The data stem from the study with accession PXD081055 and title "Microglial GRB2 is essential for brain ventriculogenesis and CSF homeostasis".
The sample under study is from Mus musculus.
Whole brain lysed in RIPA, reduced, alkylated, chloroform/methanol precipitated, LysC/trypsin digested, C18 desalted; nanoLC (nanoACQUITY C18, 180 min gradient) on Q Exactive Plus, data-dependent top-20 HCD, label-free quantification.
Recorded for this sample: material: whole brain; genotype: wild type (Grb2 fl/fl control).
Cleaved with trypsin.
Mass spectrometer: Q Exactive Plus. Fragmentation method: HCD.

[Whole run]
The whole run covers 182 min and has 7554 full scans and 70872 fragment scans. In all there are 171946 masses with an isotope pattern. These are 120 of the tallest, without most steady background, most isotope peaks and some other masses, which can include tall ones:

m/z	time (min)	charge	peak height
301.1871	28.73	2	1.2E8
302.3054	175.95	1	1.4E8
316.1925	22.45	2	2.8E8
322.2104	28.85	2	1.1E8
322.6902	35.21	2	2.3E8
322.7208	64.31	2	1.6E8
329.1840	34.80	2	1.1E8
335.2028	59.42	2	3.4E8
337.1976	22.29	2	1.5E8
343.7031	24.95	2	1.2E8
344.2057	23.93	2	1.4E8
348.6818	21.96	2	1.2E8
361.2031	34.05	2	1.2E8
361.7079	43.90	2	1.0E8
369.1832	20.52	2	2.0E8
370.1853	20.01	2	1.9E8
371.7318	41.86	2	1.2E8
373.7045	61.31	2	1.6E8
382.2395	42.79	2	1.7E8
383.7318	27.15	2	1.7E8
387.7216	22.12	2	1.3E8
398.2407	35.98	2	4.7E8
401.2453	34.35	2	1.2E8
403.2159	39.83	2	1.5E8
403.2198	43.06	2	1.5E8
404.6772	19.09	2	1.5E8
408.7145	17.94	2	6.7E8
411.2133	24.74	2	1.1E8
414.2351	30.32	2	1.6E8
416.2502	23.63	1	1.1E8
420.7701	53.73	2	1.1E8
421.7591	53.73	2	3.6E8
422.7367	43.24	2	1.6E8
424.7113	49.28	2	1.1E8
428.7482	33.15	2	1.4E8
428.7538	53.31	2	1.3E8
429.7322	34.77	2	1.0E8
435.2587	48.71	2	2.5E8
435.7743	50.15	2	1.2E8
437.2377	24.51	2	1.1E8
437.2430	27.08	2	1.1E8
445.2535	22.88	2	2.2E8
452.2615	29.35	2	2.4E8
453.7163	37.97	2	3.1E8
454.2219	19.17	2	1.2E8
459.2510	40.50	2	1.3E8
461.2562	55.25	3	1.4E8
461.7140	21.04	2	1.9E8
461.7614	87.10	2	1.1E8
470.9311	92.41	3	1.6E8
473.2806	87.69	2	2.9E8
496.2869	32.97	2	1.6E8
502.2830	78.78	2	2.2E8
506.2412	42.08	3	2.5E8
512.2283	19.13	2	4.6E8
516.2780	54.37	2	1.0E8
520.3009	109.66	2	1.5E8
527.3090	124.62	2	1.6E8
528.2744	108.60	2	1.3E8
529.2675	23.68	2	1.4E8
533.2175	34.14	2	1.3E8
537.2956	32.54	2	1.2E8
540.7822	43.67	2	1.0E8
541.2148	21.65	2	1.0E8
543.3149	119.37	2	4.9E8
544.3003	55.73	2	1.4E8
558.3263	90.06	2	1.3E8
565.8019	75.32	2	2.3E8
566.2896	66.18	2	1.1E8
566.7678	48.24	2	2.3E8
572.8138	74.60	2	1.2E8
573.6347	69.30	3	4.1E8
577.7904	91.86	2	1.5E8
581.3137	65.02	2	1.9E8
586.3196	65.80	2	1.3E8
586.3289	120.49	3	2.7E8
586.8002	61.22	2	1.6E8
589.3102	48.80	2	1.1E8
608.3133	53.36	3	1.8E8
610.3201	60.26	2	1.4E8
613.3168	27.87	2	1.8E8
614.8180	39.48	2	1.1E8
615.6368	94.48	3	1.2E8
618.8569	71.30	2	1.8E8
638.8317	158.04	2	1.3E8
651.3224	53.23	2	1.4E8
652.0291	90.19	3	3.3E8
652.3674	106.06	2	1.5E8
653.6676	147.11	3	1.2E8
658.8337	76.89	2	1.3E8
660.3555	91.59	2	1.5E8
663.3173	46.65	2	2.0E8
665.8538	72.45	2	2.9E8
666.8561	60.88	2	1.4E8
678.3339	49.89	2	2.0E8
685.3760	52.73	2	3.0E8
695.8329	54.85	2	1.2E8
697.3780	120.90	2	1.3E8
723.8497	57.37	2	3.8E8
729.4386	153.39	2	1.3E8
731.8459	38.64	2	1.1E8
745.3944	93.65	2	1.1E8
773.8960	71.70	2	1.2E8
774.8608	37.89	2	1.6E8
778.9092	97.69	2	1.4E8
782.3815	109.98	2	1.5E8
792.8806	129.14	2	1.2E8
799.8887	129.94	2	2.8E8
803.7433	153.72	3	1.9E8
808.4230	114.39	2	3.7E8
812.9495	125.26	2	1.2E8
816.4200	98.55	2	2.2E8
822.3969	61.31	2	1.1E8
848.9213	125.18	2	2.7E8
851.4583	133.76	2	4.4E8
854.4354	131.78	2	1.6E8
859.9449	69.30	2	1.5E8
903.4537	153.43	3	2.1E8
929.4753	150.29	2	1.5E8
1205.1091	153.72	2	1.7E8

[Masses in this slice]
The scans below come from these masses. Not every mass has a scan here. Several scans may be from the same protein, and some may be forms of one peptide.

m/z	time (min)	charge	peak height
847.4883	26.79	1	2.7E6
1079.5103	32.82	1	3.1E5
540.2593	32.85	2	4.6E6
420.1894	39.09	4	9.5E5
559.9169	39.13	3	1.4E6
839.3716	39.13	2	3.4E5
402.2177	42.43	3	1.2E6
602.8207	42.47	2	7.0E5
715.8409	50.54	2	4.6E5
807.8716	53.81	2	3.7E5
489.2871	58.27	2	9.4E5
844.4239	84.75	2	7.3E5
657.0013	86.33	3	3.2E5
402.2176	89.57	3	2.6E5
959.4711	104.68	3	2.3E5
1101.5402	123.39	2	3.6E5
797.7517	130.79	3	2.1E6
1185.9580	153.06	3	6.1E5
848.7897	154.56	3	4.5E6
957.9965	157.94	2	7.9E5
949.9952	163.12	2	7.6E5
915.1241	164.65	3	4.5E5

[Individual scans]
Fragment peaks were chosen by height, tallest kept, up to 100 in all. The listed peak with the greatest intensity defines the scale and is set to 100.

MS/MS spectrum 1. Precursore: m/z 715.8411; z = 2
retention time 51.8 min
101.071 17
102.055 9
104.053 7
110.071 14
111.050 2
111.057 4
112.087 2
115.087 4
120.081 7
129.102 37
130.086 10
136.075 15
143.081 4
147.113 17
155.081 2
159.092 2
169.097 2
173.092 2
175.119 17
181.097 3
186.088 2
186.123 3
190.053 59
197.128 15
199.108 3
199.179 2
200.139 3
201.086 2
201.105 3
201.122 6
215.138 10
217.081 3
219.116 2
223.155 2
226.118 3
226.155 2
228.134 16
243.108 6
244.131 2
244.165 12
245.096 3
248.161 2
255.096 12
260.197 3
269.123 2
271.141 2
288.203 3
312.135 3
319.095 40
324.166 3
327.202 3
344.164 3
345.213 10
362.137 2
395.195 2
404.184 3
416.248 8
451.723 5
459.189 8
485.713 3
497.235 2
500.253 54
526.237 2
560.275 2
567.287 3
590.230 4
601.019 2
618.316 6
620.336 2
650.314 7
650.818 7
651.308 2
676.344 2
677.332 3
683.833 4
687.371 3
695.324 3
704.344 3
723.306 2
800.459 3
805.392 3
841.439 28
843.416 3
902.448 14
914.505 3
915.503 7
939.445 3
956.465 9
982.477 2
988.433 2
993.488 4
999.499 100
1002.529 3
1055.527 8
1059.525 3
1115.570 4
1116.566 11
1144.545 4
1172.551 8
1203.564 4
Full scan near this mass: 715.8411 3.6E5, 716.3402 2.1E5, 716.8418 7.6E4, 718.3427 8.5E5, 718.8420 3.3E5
Candidates:
- MPM(+15.99)VDPEAQAPTK 0.70
- M(+15.99)PMVDPEAQAPTK 0.15
Protein: Muscarinic acetylcholine receptor M1 (Chrm1, P12657)
Fragment annotation (top candidate): imm(Q) = 101.071 | imm(E) = 102.055 | imm(M) = 104.053 | y1-H2O = 129.102 | y1-NH3 = 130.086 | y1 = 147.113 | a2 = 201.105 | y2 = 248.161 | b3-CH4SO = 312.135 | y3-H2O = 327.202 | y3 = 345.213 | y4 = 416.248 | b5 = 590.230 | y12-CH4SO^2 = 618.316 | y12^2 = 650.314 | y12^2 13C = 650.818 | precursor-CH4SO^2 = 683.833 | y8 = 841.439 | y9-NH3 = 939.445 | y9 = 956.465 | y10 = 1055.527
Probable co-eluting peptide: AGGGAGGSGGSGPSAILR/2 at m/z 714.87, with y1 = 175.119 | b3 = 186.088 | b4 = 243.108 | y2 = 288.203 | y8 = 800.459 | y10 = 914.505 | y13 = 1115.570

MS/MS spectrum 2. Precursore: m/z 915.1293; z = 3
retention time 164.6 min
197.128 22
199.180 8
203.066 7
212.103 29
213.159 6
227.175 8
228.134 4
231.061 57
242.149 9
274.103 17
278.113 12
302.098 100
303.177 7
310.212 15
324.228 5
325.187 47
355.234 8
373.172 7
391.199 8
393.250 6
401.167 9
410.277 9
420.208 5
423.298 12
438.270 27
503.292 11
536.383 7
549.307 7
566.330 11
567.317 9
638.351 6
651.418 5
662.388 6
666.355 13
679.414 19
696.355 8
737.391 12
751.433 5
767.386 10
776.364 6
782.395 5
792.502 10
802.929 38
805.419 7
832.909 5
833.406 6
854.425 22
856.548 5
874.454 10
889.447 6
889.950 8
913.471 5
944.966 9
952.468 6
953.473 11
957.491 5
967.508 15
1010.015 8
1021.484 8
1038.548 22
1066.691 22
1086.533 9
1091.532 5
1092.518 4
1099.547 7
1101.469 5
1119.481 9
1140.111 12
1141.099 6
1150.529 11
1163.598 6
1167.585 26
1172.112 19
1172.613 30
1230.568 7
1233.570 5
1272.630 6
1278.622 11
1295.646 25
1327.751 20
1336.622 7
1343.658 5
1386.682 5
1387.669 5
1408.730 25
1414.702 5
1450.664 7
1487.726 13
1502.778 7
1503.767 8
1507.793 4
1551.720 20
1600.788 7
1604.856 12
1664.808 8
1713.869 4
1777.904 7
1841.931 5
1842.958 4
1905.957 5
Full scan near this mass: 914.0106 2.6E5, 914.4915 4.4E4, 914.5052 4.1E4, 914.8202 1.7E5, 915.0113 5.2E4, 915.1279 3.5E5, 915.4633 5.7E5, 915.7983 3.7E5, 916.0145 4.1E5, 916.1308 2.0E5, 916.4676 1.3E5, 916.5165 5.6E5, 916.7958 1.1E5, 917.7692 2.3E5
Candidates:
- DDAVPNLIQLITNSVEM(+15.99)HAYTVQR 0.99
Protein: AP-1 complex subunit gamma-1 (Ap1g1, P22892)
Fragment annotation: a2 = 203.066 | b2 = 231.061 | a3 = 274.103 | b3 = 302.098 | y2 = 303.177 | int. PNL = 325.187 | int. LIQ = 355.234 | a4 = 373.172 | b4 = 401.167 | int. PNLI = 438.270 | y4 = 503.292 | int. PNLIQ = 566.330 | y5 = 666.355 | int. PNLIQL = 679.414 | y6 = 737.391 | y13^2 = 776.364 | y14^2 = 832.909 | y14^2 13C = 833.406 | y7 = 874.454 | y15^2 = 889.447 | y15^2 13C = 889.950 | y16-NH3^2 = 944.966 | y16^2 = 953.473 | y8-CH4SO = 957.491 | y17^2 = 1010.015 | y8 = 1021.484 | y9-CH4SO = 1086.533 | y20-CH4SO^2 = 1140.111 | y9 = 1150.529 | y20-NH3^2 = 1163.598 | y20^2 = 1172.112 | y20^2 13C = 1172.613 | y11-CH4SO = 1272.630 | y11 = 1336.622 | y12-CH4SO = 1386.682 | y12 = 1450.664 | y13-CH4SO = 1487.726 | y13 = 1551.720 | y14 = 1664.808 | y15 = 1777.904 | y16 = 1905.957
Probable co-eluting peptide: LLPVLQEALSAYLDSAK/2 at m/z 916.01, with b2 = 227.175 | b3 = 324.228 | y4 = 420.208 | b4 = 423.298 | b5 = 536.383 | y6 = 696.355 | y8 = 854.425 | y9 = 967.508 | y10 = 1038.548 | y11 = 1167.585 | y12 = 1295.646 | y13 = 1408.730 | y14 = 1507.793 | y15 = 1604.856

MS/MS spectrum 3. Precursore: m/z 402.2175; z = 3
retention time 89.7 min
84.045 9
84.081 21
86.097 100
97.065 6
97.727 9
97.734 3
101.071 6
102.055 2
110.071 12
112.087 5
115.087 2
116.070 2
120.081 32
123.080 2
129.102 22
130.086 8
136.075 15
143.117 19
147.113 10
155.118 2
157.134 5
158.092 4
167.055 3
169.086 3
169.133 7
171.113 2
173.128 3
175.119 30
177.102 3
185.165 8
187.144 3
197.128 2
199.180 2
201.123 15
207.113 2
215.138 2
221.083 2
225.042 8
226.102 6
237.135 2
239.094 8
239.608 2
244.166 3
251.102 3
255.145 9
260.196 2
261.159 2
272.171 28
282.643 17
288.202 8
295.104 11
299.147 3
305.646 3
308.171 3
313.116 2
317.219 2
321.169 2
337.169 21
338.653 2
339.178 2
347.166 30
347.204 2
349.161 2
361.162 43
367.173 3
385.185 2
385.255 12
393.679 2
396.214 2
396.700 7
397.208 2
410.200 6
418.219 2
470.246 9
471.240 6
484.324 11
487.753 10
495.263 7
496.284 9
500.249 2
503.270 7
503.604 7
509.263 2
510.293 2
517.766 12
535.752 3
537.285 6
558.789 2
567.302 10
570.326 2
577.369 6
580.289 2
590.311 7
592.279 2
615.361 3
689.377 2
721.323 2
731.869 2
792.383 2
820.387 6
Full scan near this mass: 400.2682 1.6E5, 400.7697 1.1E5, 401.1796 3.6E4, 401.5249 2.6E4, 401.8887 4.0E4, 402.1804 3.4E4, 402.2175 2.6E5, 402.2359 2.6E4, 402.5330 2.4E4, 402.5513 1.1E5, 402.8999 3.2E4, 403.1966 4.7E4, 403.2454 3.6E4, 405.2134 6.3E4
Candidates:
- AVAQALEVIPR plus a calcium ion in place of two protons (+37.947 Da), site not determined 0.90
Protein: T-complex protein 1 subunit gamma (Cct3, P80318)
Fragment annotation: imm(Q-NH3) = 84.045 | imm(L/I) = 86.097 | imm(Q) = 101.071 | imm(R-NH3) = 112.087 | a2 = 143.117 | y1-NH3 = 158.092 | b2 = 171.113 | y1 = 175.119 | y2-NH3 = 255.145 | y2 = 272.171 | y3 = 385.255 | precursor-H2O^3 = 396.214 | y7^2 = 418.219 | y4 = 484.324 | y9^2 = 517.766 | y10-NH3^2 = 558.789 | y10^2 = 567.302 | b7 = 721.323 | b8 = 820.387

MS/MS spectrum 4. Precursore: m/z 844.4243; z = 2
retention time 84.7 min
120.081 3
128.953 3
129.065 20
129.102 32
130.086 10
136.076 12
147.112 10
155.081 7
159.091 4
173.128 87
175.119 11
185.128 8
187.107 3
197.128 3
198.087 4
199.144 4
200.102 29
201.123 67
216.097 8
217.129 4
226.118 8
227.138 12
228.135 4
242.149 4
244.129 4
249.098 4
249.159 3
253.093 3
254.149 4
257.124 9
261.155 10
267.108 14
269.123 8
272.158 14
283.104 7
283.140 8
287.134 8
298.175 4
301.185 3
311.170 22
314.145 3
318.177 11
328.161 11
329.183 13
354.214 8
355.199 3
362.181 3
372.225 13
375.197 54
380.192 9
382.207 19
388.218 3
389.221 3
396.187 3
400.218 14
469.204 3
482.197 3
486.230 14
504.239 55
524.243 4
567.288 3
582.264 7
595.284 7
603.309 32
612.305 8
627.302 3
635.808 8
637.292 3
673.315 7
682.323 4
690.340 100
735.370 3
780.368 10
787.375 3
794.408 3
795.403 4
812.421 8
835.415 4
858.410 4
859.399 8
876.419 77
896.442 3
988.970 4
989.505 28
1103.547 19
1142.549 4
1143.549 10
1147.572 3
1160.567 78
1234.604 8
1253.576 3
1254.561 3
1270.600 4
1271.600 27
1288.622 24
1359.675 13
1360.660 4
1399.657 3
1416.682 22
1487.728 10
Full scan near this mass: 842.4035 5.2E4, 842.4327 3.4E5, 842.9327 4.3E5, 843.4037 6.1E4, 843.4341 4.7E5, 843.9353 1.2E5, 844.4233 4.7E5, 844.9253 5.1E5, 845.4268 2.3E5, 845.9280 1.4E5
Candidates:
- SLAGAQGNLWSVEGGNK 0.99
Protein: Prenylcysteine oxidase 1-like (Pcyox1l, Q8C7K6)
Fragment annotation: int. AG = 129.065 | y1-H2O = 129.102 | y1-NH3 = 130.086 | y1 = 147.112 | imm(W) = 159.091 | a2 = 173.128 | int. LA = 185.128 | int. SV = 187.107 | int. AQ = 200.102 | b2 = 201.123 | int. NL = 228.135 | int. LAG = 242.149 | y2-NH3 = 244.129 | b3-H2O = 254.149 | int. GAQ = 257.124 | y2 = 261.155 | b3 = 272.158 | a4 = 301.185 | b4-H2O = 311.170 | int. GAQG = 314.145 | y3 = 318.177 | int. AGAQ = 328.161 | b4 = 329.183 | a5 = 372.225 | y4 = 375.197 | b5-H2O = 382.207 | b5 = 400.218 | y5-H2O = 486.230 | y5 = 504.239 | b7-H2O = 567.288 | y6 = 603.309 | y12-H2O^2 = 635.808 | y7-NH3 = 673.315 | y7 = 690.340 | b9-H2O = 794.408 | b9-NH3 = 795.403 | b9 = 812.421 | precursor-H2O^2 = 835.415 | y8-H2O = 858.410 | y8-NH3 = 859.399 | y8 = 876.419 | y9 = 989.505 | y10 = 1103.547 | y11-H2O = 1142.549 | y11-NH3 = 1143.549 | y11 = 1160.567 | y12-H2O = 1270.600 | y12-NH3 = 1271.600 | y12 = 1288.622 | y13 = 1359.675 | y14-NH3 = 1399.657 | y14 = 1416.682 | y15 = 1487.728

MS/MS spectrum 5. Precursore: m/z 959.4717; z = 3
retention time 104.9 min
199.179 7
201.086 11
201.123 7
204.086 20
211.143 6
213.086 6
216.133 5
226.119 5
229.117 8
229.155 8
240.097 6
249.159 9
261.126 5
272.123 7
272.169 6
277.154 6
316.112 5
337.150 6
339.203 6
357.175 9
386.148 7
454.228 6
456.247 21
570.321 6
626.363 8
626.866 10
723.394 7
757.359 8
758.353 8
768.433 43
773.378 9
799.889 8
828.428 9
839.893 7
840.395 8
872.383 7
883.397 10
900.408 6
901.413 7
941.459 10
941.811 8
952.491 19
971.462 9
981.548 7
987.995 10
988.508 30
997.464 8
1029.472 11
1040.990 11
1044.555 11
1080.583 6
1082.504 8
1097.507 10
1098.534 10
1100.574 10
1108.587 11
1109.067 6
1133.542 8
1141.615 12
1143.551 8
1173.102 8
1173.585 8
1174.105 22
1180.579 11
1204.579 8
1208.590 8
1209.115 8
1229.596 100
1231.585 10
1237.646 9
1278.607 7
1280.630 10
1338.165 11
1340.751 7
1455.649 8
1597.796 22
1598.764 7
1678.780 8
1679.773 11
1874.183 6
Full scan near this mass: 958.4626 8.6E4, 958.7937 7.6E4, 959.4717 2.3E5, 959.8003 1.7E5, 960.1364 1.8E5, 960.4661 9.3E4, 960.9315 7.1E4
Candidates:
- AEDSGAEQLASEIEPSREESWVSIKK via the M+1 peak 0.90
Protein: A-kinase anchor protein 12 (Akap12, Q9WTQ5)
Fragment annotation: b2 = 201.086 | b3 = 316.112 | y12^2 = 723.394 | y16^2 = 952.491 | y17^2 = 987.995 | y18^2 = 1044.555 | y19^2 = 1108.587 | y20^2 = 1173.102 | y23^2 = 1280.630 | y24^2 = 1338.165

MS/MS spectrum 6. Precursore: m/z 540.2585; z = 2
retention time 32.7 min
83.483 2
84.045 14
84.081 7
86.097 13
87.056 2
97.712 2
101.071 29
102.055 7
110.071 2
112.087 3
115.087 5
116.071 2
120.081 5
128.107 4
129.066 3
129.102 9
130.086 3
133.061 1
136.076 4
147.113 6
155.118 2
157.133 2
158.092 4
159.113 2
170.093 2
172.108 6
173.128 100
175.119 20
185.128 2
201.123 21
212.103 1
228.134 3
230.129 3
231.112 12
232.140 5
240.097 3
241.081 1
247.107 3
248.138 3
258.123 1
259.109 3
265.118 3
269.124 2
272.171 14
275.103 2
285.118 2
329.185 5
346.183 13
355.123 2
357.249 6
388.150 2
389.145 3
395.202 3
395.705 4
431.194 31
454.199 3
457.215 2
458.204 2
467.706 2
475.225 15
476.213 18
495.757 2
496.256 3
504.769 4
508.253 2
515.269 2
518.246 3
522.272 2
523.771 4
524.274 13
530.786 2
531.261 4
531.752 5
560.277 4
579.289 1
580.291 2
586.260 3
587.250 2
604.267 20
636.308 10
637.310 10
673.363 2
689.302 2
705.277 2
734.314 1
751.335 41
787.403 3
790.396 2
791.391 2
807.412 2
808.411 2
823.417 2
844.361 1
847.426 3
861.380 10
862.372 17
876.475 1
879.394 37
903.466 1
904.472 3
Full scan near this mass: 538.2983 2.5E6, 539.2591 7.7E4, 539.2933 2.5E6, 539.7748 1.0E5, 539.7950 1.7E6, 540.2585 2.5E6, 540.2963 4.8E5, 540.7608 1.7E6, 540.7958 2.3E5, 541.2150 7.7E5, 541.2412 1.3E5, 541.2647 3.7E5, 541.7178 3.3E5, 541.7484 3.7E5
Candidates:
- TVQFEENGR 0.99
Protein: T-complex protein 1 subunit gamma (Cct3, P80318)
Fragment annotation: imm(E-H2O) = 84.045 | imm(N) = 87.056 | imm(Q) = 101.071 | imm(E) = 102.055 | imm(R-NH3) = 112.087 | imm(F) = 120.081 | y1-NH3 = 158.092 | a2 = 173.128 | y1 = 175.119 | b2 = 201.123 | int. VQ = 228.134 | y2 = 232.140 | b3 = 329.185 | y3 = 346.183 | y7-H2O^2 = 431.194 | y4-H2O = 457.215 | y4-NH3 = 458.204 | y4 = 475.225 | y5-H2O = 586.260 | y5 = 604.267 | y6-NH3 = 734.314 | y6 = 751.335 | y7-H2O = 861.380 | y7-NH3 = 862.372 | y7 = 879.394

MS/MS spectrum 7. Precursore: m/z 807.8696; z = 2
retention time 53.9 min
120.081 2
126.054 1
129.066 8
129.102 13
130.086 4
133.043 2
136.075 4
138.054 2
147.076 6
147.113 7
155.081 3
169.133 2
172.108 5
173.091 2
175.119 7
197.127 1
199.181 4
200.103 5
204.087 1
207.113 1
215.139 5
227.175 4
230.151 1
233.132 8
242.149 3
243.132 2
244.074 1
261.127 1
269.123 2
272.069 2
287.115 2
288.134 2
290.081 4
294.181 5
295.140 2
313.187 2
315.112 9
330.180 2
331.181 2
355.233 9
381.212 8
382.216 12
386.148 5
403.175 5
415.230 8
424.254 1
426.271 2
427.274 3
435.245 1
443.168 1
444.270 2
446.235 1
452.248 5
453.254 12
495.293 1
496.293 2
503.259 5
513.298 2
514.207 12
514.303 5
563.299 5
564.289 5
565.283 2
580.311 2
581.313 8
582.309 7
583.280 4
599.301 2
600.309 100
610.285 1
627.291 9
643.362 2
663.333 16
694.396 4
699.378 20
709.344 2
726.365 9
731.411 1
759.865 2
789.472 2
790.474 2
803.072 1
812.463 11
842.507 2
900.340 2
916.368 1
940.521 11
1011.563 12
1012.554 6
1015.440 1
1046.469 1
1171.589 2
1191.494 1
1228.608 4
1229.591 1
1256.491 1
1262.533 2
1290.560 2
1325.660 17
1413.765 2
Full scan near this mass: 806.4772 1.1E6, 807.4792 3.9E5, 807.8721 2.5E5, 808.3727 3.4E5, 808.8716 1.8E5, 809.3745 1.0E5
Candidates:
- EC(+57.02)PGC(+57.02)AQLVPGPSSR 0.99
Protein: NMDA receptor synaptonuclear signaling and neuronal migration factor (Nsmf, Q99NF2)
Fragment annotation: imm(C(cam)) = 133.043 | int. PG = 155.081 | int. VP-CO = 169.133 | int. AQ-CO = 172.108 | y1 = 175.119 | int. VP = 197.127 | int. AQ = 200.103 | int. QL = 242.149 | b2-H2O = 272.069 | b2 = 290.081 | int. AQL = 313.187 | int. C(+57.02)PG = 315.112 | int. PGC(+57.02)A = 386.148 | y4 = 446.235 | y5 = 503.259 | int. PGC(+57.02)AQ = 514.207 | y6-H2O = 582.309 | y6-NH3 = 583.280 | y6 = 600.309 | int. PGC(+57.02)AQL = 627.291 | y13^2 = 663.333 | y7 = 699.378 | y8 = 812.463 | b8 = 916.368 | y9 = 940.521 | y10 = 1011.563 | b9 = 1015.440 | y11 = 1171.589 | y12 = 1228.608 | y13 = 1325.660

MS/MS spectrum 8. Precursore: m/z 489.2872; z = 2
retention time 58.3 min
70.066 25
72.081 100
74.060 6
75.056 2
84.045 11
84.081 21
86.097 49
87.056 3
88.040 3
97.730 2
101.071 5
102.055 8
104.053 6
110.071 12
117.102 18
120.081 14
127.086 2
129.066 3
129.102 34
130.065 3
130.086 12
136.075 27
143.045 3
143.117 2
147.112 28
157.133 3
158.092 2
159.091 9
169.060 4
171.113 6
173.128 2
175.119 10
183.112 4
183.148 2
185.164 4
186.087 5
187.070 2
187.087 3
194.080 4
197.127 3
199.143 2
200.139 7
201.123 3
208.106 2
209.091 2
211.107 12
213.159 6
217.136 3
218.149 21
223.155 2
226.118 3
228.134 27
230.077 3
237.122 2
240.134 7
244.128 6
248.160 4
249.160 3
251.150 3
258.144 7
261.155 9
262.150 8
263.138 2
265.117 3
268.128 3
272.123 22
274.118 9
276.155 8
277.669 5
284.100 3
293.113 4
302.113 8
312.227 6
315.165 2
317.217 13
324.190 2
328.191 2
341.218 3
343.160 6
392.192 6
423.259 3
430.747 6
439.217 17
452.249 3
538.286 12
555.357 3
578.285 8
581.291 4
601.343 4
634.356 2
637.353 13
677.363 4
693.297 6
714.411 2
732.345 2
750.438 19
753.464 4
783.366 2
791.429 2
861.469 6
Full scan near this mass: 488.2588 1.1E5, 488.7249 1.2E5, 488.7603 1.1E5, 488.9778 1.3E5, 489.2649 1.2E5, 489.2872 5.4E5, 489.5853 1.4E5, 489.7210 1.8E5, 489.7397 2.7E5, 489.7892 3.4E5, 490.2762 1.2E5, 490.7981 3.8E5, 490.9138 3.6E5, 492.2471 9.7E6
Candidates:
- VQIVVYEK 0.99
Protein: Prenylcysteine oxidase 1-like (Pcyox1l, Q8C7K6)
Fragment annotation: imm(V) = 72.081 | imm(E-H2O) = 84.045 | imm(K-NH3) = 84.081 | imm(L/I) = 86.097 | imm(Q) = 101.071 | imm(E) = 102.055 | y1-H2O = 129.102 | y1-NH3 = 130.086 | imm(Y) = 136.075 | y1 = 147.112 | int. IV-CO = 185.164 | int. VV = 199.143 | a2 = 200.139 | b2-NH3 = 211.107 | int. IV = 213.159 | b2 = 228.134 | y2-H2O = 258.144 | int. VY = 263.138 | int. YE-CO = 265.117 | y2 = 276.155 | int. YE = 293.113 | int. IVV = 312.227 | b3-NH3 = 324.190 | b3 = 341.218 | b4-NH3 = 423.259 | y7-H2O^2 = 430.747 | y3 = 439.217 | y4 = 538.286 | y5 = 637.353 | y6 = 750.438 | y7-NH3 = 861.469

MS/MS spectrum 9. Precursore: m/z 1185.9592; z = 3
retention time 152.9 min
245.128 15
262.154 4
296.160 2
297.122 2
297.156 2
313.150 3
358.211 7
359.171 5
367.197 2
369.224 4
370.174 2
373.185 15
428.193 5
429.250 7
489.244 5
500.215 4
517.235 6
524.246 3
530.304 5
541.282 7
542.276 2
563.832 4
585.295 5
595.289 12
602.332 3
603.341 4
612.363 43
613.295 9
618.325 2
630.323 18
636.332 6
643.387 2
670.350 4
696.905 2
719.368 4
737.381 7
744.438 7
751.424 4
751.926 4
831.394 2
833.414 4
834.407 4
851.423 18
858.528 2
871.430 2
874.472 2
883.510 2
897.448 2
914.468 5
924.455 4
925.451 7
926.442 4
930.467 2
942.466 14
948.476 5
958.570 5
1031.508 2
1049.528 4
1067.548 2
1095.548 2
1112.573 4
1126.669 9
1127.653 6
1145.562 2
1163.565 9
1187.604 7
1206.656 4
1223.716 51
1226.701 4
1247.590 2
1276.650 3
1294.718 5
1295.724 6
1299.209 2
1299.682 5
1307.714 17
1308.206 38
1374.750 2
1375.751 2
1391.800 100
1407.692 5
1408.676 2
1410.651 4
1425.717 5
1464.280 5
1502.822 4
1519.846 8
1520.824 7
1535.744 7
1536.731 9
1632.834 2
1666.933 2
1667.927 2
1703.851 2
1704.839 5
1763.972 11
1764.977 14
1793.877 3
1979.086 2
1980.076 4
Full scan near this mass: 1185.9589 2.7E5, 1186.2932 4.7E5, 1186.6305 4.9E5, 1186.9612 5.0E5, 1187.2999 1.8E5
Candidates:
- ASNPFLPSGAPPTGPSVTNPFQPAPPATLTLNQLR 0.90
Protein: Epsin-1 (Epn1, Q80VP1)
Fragment annotation: a3 = 245.128 | int. PPT = 296.160 | int. QPA = 297.156 | int. TNP = 313.150 | int. PFL = 358.211 | int. NPF = 359.171 | int. APPT = 367.197 | b4 = 370.174 | int. PFQ = 373.185 | a5 = 489.244 | b5-NH3 = 500.215 | b5 = 517.235 | y4 = 530.304 | y10^2 = 563.832 | a6 = 602.332 | y11^2 = 612.363 | b6-NH3 = 613.295 | b6 = 630.323 | y5 = 643.387 | y6 = 744.438 | y14-H2O^2 = 751.424 | y14-NH3^2 = 751.926 | b9 = 871.430 | a10 = 914.468 | b10-H2O = 924.455 | b10-NH3 = 925.451 | b10 = 942.466 | y8 = 958.570 | y10 = 1126.669 | y11 = 1223.716 | b14-H2O = 1276.650 | y25-NH3^2 = 1299.209 | y25^2 = 1307.714 | y25^2 13C = 1308.206 | y13-NH3 = 1374.750 | y13-NH3 13C = 1375.751 | y13 = 1391.800 | y14-NH3 = 1502.822 | y14 = 1519.846 | y15 = 1666.933 | y15 13C = 1667.927 | y16 = 1763.972 | y16 13C = 1764.977 | y18 = 1979.086

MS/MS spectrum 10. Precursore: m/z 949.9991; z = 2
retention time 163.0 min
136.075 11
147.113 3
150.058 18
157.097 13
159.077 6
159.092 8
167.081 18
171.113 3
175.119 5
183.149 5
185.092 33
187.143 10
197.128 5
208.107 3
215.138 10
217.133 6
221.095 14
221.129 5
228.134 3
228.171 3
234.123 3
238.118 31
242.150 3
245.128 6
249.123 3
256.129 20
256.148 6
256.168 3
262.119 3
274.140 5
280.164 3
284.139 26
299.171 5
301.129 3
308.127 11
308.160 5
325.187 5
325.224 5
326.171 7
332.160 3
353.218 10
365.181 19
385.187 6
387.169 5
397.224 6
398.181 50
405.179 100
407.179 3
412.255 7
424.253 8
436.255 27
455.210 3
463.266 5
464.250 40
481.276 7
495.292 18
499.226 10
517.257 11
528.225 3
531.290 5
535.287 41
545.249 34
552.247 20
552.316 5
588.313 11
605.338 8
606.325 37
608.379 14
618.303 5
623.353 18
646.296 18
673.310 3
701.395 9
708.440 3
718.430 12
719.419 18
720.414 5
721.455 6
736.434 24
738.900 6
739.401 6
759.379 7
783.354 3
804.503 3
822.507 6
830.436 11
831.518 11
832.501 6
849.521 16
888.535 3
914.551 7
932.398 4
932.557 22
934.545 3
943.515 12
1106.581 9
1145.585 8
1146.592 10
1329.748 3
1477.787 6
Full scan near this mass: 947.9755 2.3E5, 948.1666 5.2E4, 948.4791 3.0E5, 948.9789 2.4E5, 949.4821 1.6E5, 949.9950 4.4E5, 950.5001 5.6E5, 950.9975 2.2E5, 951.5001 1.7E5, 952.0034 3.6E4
Candidates:
- QPVGVAAIITPWNFPSAM 0.99
Protein: Succinate-semialdehyde dehydrogenase, mitochondrial (Aldh5a1, Q8BWF0)
Fragment annotation: y1 = 150.058 | int. VG = 157.097 | int. SA = 159.077 | imm(W) = 159.092 | int. PS-H2O = 167.081 | int. VA = 171.113 | int. PS = 185.092 | int. IT-CO = 187.143 | int. PV = 197.128 | b2-H2O = 208.107 | int. IT = 215.138 | int. FP-CO = 217.133 | y2 = 221.095 | int. GVA = 228.134 | int. NF-CO = 234.123 | int. PSA-H2O = 238.118 | int. VAA = 242.150 | int. FP = 245.128 | int. PSA = 256.129 | int. NF = 262.119 | int. PW = 284.139 | int. GVAA = 299.171 | int. WN = 301.129 | y3 = 308.127 | b3-NH3 = 308.160 | b3 = 325.187 | int. FPS = 332.160 | int. PVGV = 353.218 | b4-NH3 = 365.181 | int. TPW = 385.187 | y4-H2O = 387.169 | int. PWN = 398.181 | y4 = 405.179 | int. PVGVA = 424.253 | b5-H2O = 463.266 | b5-NH3 = 464.250 | b5 = 481.276 | int. PVGVAA = 495.292 | int. TPWN = 499.226 | b6-NH3 = 535.287 | int. PWNF = 545.249 | y5 = 552.247 | b6 = 552.316 | b7-H2O = 605.338 | b7-NH3 = 606.325 | b7 = 623.353 | a8 = 708.440 | b8-H2O = 718.430 | b8 = 736.434 | b9 = 849.521 | y8-NH3 = 932.398 | b10-H2O = 932.557 | b14-NH3 = 1477.787

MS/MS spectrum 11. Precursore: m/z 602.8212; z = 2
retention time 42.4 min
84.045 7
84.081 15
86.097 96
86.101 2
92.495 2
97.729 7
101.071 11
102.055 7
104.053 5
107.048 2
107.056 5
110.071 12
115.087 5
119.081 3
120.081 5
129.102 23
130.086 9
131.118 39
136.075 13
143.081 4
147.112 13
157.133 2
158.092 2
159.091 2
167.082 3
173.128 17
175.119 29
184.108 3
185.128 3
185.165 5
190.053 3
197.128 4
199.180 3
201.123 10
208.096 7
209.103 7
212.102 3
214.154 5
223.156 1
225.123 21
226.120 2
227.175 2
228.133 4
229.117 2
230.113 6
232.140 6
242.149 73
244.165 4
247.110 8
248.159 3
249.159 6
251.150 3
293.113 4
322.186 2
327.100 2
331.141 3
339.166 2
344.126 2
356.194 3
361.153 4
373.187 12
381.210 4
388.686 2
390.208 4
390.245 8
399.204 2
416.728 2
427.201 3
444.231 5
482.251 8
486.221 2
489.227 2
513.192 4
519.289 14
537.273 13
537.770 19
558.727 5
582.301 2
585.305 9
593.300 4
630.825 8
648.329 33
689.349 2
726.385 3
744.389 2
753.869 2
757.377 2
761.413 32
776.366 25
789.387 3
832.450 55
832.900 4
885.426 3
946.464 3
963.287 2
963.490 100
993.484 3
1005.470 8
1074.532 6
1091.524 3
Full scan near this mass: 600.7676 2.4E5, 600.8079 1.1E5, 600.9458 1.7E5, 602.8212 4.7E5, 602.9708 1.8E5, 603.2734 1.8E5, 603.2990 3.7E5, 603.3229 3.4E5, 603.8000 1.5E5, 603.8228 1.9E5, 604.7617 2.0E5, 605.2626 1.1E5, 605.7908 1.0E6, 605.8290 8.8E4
Candidates:
- LQMAIEESKR 0.99
Protein: Epsin-1 (Epn1, Q80VP1)
Fragment annotation: imm(E-H2O) = 84.045 | imm(K-NH3) = 84.081 | imm(L/I) = 86.097 | imm(Q) = 101.071 | imm(E) = 102.055 | imm(M) = 104.053 | int. AI-CO = 157.133 | y1-NH3 = 158.092 | y1 = 175.119 | int. AI = 185.128 | a2 = 214.154 | b2-NH3 = 225.123 | b2 = 242.149 | int. QMA = 331.141 | b3 = 373.187 | y6^2 = 381.210 | y3 = 390.245 | y7^2 = 416.728 | b4-NH3 = 427.201 | b4 = 444.231 | y8^2 = 482.251 | y4 = 519.289 | y9-H2O^2 = 537.273 | y9-NH3^2 = 537.770 | y5 = 648.329 | y6-NH3 = 744.389 | y6 = 761.413 | y7 = 832.450 | y8-NH3 = 946.464 | y8 = 963.490 | y9-NH3 = 1074.532

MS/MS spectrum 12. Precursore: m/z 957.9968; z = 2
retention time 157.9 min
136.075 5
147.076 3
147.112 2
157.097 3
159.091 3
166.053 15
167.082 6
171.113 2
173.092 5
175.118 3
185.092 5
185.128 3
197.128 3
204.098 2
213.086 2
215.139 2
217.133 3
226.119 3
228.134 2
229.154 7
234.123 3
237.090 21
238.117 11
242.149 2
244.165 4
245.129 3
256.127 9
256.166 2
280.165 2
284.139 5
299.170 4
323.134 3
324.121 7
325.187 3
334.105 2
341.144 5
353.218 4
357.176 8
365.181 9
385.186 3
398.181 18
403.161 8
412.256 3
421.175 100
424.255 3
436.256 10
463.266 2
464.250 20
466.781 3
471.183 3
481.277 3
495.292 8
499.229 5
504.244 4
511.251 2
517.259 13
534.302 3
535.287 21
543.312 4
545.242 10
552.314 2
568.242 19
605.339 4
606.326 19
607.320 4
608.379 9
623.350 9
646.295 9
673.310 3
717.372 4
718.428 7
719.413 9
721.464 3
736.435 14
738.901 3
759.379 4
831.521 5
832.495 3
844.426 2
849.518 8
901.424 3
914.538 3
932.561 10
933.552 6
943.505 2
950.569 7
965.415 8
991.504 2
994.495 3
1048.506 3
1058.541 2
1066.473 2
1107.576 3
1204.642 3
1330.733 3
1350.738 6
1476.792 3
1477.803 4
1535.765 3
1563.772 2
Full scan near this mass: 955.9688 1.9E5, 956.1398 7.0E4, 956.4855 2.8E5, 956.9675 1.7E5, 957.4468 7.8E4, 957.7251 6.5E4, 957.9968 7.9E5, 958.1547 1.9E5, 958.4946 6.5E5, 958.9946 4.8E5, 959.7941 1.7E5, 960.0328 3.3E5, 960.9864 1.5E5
Compared with scan 10, the neutral mass is about 16.00 Da heavier. Recurring here: that scan's b3, b5, b6, b7, b8 and b9. Moved by the same mass: that scan's y1 to 166.053, y2 to 237.090, y3 to 324.121, y4 to 421.175, y5 to 568.242.
Candidates:
- QPVGVAAIITPWNFPSAM(+15.99) 0.99
Protein: Succinate-semialdehyde dehydrogenase, mitochondrial (Aldh5a1, Q8BWF0)
Fragment annotation: int. VG = 157.097 | imm(W) = 159.091 | y1 = 166.053 | int. PS-H2O = 167.082 | int. VA = 171.113 | y2-CH4SO = 173.092 | int. PS = 185.092 | int. AI = 185.128 | int. PV = 197.128 | int. IT = 215.139 | int. FP-CO = 217.133 | b2 = 226.119 | int. GVA = 228.134 | y2 = 237.090 | int. PSA-H2O = 238.117 | int. VAA = 242.149 | int. FP = 245.129 | int. PSA = 256.127 | int. VGV = 256.166 | int. PW = 284.139 | int. GVAA = 299.170 | y3 = 324.121 | b3 = 325.187 | int. PVGV = 353.218 | y4-CH4SO = 357.176 | b4-NH3 = 365.181 | int. TPW = 385.186 | int. PWN = 398.181 | y4-H2O = 403.161 | y4 = 421.175 | int. PVGVA = 424.255 | b5-H2O = 463.266 | b5-NH3 = 464.250 | b5 = 481.277 | int. PVGVAA = 495.292 | int. TPWN = 499.229 | y5-CH4SO = 504.244 | b6-H2O = 534.302 | b6-NH3 = 535.287 | b6 = 552.314 | y5 = 568.242 | b7-H2O = 605.339 | b7-NH3 = 606.326 | b7 = 623.350 | b8-H2O = 718.428 | b8-NH3 = 719.413 | b8 = 736.435 | b9-NH3 = 832.495 | b9 = 849.518 | y8-CH4SO = 901.424 | b10-H2O = 932.561 | b10 = 950.569 | y8 = 965.415 | y9 = 1066.473 | b14-H2O = 1476.792 | b14-H2O 13C = 1477.803

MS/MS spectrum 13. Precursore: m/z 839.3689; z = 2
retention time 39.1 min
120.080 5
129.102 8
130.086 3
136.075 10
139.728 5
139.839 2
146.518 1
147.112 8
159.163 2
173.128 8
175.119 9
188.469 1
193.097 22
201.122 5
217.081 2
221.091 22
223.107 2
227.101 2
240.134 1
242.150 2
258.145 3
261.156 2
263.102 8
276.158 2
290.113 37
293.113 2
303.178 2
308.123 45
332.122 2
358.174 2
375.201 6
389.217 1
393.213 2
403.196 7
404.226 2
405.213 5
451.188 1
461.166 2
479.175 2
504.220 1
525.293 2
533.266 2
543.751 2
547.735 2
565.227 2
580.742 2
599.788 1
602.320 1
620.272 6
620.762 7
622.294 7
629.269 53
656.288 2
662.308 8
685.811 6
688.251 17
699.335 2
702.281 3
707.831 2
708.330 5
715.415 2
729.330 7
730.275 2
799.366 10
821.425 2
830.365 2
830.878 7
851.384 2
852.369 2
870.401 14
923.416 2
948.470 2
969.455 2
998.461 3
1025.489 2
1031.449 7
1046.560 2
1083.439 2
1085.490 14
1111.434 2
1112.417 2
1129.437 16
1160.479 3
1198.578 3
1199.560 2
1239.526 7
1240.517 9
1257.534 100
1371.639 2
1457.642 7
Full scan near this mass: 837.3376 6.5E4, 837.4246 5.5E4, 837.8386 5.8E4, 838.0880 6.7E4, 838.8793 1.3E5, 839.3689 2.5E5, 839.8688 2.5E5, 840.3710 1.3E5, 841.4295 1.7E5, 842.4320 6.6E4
Candidates:
- FDSELSQAHEETQR via the M+1 peak 0.85
Protein: Unconventional myosin-XVIIIa (Myo18a, Q9JMH9)
Fragment annotation: imm(F) = 120.080 | y1 = 175.119 | b2 = 263.102 | y2 = 303.178 | b3-H2O = 332.122 | y3 = 404.226 | b4-H2O = 461.166 | b4 = 479.175 | y4 = 533.266 | y10^2 = 599.788 | y5 = 662.308 | y12^2 = 707.831 | y12^2 13C = 708.330 | y6 = 799.366 | precursor-NH3^2 = 830.365 | y7 = 870.401 | y8 = 998.461 | y9 = 1085.490 | y10 = 1198.578

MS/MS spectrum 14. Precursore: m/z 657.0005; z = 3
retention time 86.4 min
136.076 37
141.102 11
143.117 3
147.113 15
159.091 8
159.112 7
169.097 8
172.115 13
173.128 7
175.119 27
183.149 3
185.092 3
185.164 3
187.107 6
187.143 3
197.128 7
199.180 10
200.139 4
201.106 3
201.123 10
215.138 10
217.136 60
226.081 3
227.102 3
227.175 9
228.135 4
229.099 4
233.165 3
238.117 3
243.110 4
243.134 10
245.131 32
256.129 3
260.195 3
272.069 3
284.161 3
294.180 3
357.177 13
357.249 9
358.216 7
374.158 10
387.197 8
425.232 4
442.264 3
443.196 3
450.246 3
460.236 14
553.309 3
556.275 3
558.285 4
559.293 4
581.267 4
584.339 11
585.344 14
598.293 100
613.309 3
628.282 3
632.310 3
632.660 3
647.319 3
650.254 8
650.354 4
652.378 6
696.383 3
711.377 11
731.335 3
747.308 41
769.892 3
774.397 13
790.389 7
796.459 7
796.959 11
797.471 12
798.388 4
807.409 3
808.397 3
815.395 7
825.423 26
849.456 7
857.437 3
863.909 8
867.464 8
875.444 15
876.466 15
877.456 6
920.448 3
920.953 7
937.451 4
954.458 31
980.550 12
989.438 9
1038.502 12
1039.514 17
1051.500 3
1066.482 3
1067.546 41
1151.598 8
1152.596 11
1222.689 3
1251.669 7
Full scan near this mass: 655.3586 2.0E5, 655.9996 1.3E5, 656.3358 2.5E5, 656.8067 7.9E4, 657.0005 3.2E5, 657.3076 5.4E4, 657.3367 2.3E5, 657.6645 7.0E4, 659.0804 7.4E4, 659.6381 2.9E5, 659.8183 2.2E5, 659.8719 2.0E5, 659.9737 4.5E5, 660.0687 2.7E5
Candidates:
- LRDPAVQSLLEPGEC(+57.02)ER 0.90
Protein: Ankyrin repeat domain 50 (Ankrd50, F7BE84)
Fragment annotation: y1 = 175.119 | y6^2 = 374.158 | b8-H2O^2 = 425.232 | b5 = 553.309 | y5 = 650.254 | b6 = 652.378 | y6 = 747.308 | b8-H2O = 849.456 | b8 = 867.464 | b9 = 980.550 | y8 = 989.438 | b11 = 1222.689
Probable co-eluting peptide: APSVETMVLYTGEKPSEK/3 at m/z 656.00, with y1 = 147.113 | b2 = 169.097 | b3 = 256.129 | y4 = 460.236 | y7 = 774.397 | b8 = 815.395 | y8 = 875.444 | y9 = 1038.502 | y10 = 1151.598

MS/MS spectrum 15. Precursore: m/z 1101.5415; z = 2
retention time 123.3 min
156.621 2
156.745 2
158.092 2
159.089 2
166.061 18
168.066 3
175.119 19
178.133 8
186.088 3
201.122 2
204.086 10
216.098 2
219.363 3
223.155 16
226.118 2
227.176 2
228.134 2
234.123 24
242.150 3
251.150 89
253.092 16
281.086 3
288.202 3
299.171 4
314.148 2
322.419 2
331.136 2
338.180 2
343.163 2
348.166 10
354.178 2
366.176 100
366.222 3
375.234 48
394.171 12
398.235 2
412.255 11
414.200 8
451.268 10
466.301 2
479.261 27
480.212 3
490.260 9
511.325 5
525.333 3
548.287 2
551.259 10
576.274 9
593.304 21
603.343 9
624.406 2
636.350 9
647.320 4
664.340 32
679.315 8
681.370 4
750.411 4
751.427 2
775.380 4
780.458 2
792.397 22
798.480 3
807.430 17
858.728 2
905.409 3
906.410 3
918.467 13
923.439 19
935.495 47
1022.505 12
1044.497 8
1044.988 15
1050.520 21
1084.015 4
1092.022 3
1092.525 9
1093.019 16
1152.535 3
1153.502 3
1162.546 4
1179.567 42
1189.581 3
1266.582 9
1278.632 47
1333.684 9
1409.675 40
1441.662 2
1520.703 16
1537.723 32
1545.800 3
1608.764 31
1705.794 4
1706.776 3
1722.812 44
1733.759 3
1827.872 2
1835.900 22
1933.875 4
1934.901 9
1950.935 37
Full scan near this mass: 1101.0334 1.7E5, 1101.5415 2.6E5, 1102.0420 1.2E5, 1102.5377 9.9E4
Candidates: unidentified

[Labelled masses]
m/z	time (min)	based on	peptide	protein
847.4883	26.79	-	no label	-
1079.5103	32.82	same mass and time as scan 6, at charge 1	TVQFEENGR	Cct3
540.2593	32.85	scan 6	TVQFEENGR	Cct3
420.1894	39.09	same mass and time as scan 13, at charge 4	FDSELSQAHEETQR via the M+1 peak	Myo18a
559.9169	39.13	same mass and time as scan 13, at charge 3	FDSELSQAHEETQR via the M+1 peak	Myo18a
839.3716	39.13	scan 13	FDSELSQAHEETQR via the M+1 peak	Myo18a
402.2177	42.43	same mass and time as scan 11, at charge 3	LQMAIEESKR	Epn1
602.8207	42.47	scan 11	LQMAIEESKR	Epn1
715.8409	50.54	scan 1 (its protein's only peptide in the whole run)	MPM(+15.99)VDPEAQAPTK (site uncertain)	Chrm1 (rests on one peptide)
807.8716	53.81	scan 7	EC(+57.02)PGC(+57.02)AQLVPGPSSR	Nsmf
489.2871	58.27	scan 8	VQIVVYEK	Pcyox1l
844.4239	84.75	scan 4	SLAGAQGNLWSVEGGNK	Pcyox1l
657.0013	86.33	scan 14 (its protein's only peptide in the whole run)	LRDPAVQSLLEPGEC(+57.02)ER	Ankrd50 (rests on one peptide)
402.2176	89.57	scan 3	AVAQALEVIPR plus a calcium ion in place of two protons (+37.947 Da), site not determined	Cct3
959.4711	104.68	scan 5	AEDSGAEQLASEIEPSREESWVSIKK via the M+1 peak	Akap12
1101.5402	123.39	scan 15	no label	-
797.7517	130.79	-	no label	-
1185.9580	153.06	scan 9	ASNPFLPSGAPPTGPSVTNPFQPAPPATLTLNQLR	Epn1
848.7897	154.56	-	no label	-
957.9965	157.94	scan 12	QPVGVAAIITPWNFPSAM(+15.99)	Aldh5a1
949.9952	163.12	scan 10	QPVGVAAIITPWNFPSAM	Aldh5a1
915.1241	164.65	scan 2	DDAVPNLIQLITNSVEM(+15.99)HAYTVQR	Ap1g1

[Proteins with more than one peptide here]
- Scans 3 and 6: 2 peptides of T-complex protein 1 subunit gamma (Cct3, P80318). These scans cover residues 182-190 and 439-449 of its 545 residues.
- Scans 4 and 8: 2 peptides of Prenylcysteine oxidase 1-like (Pcyox1l, Q8C7K6). These scans cover residues 53-60 and 231-247 of its 495 residues.
- Scans 9 and 11: 2 peptides of Epsin-1 (Epn1, Q80VP1). These scans cover residues 238-247 and 499-533 of its 575 residues.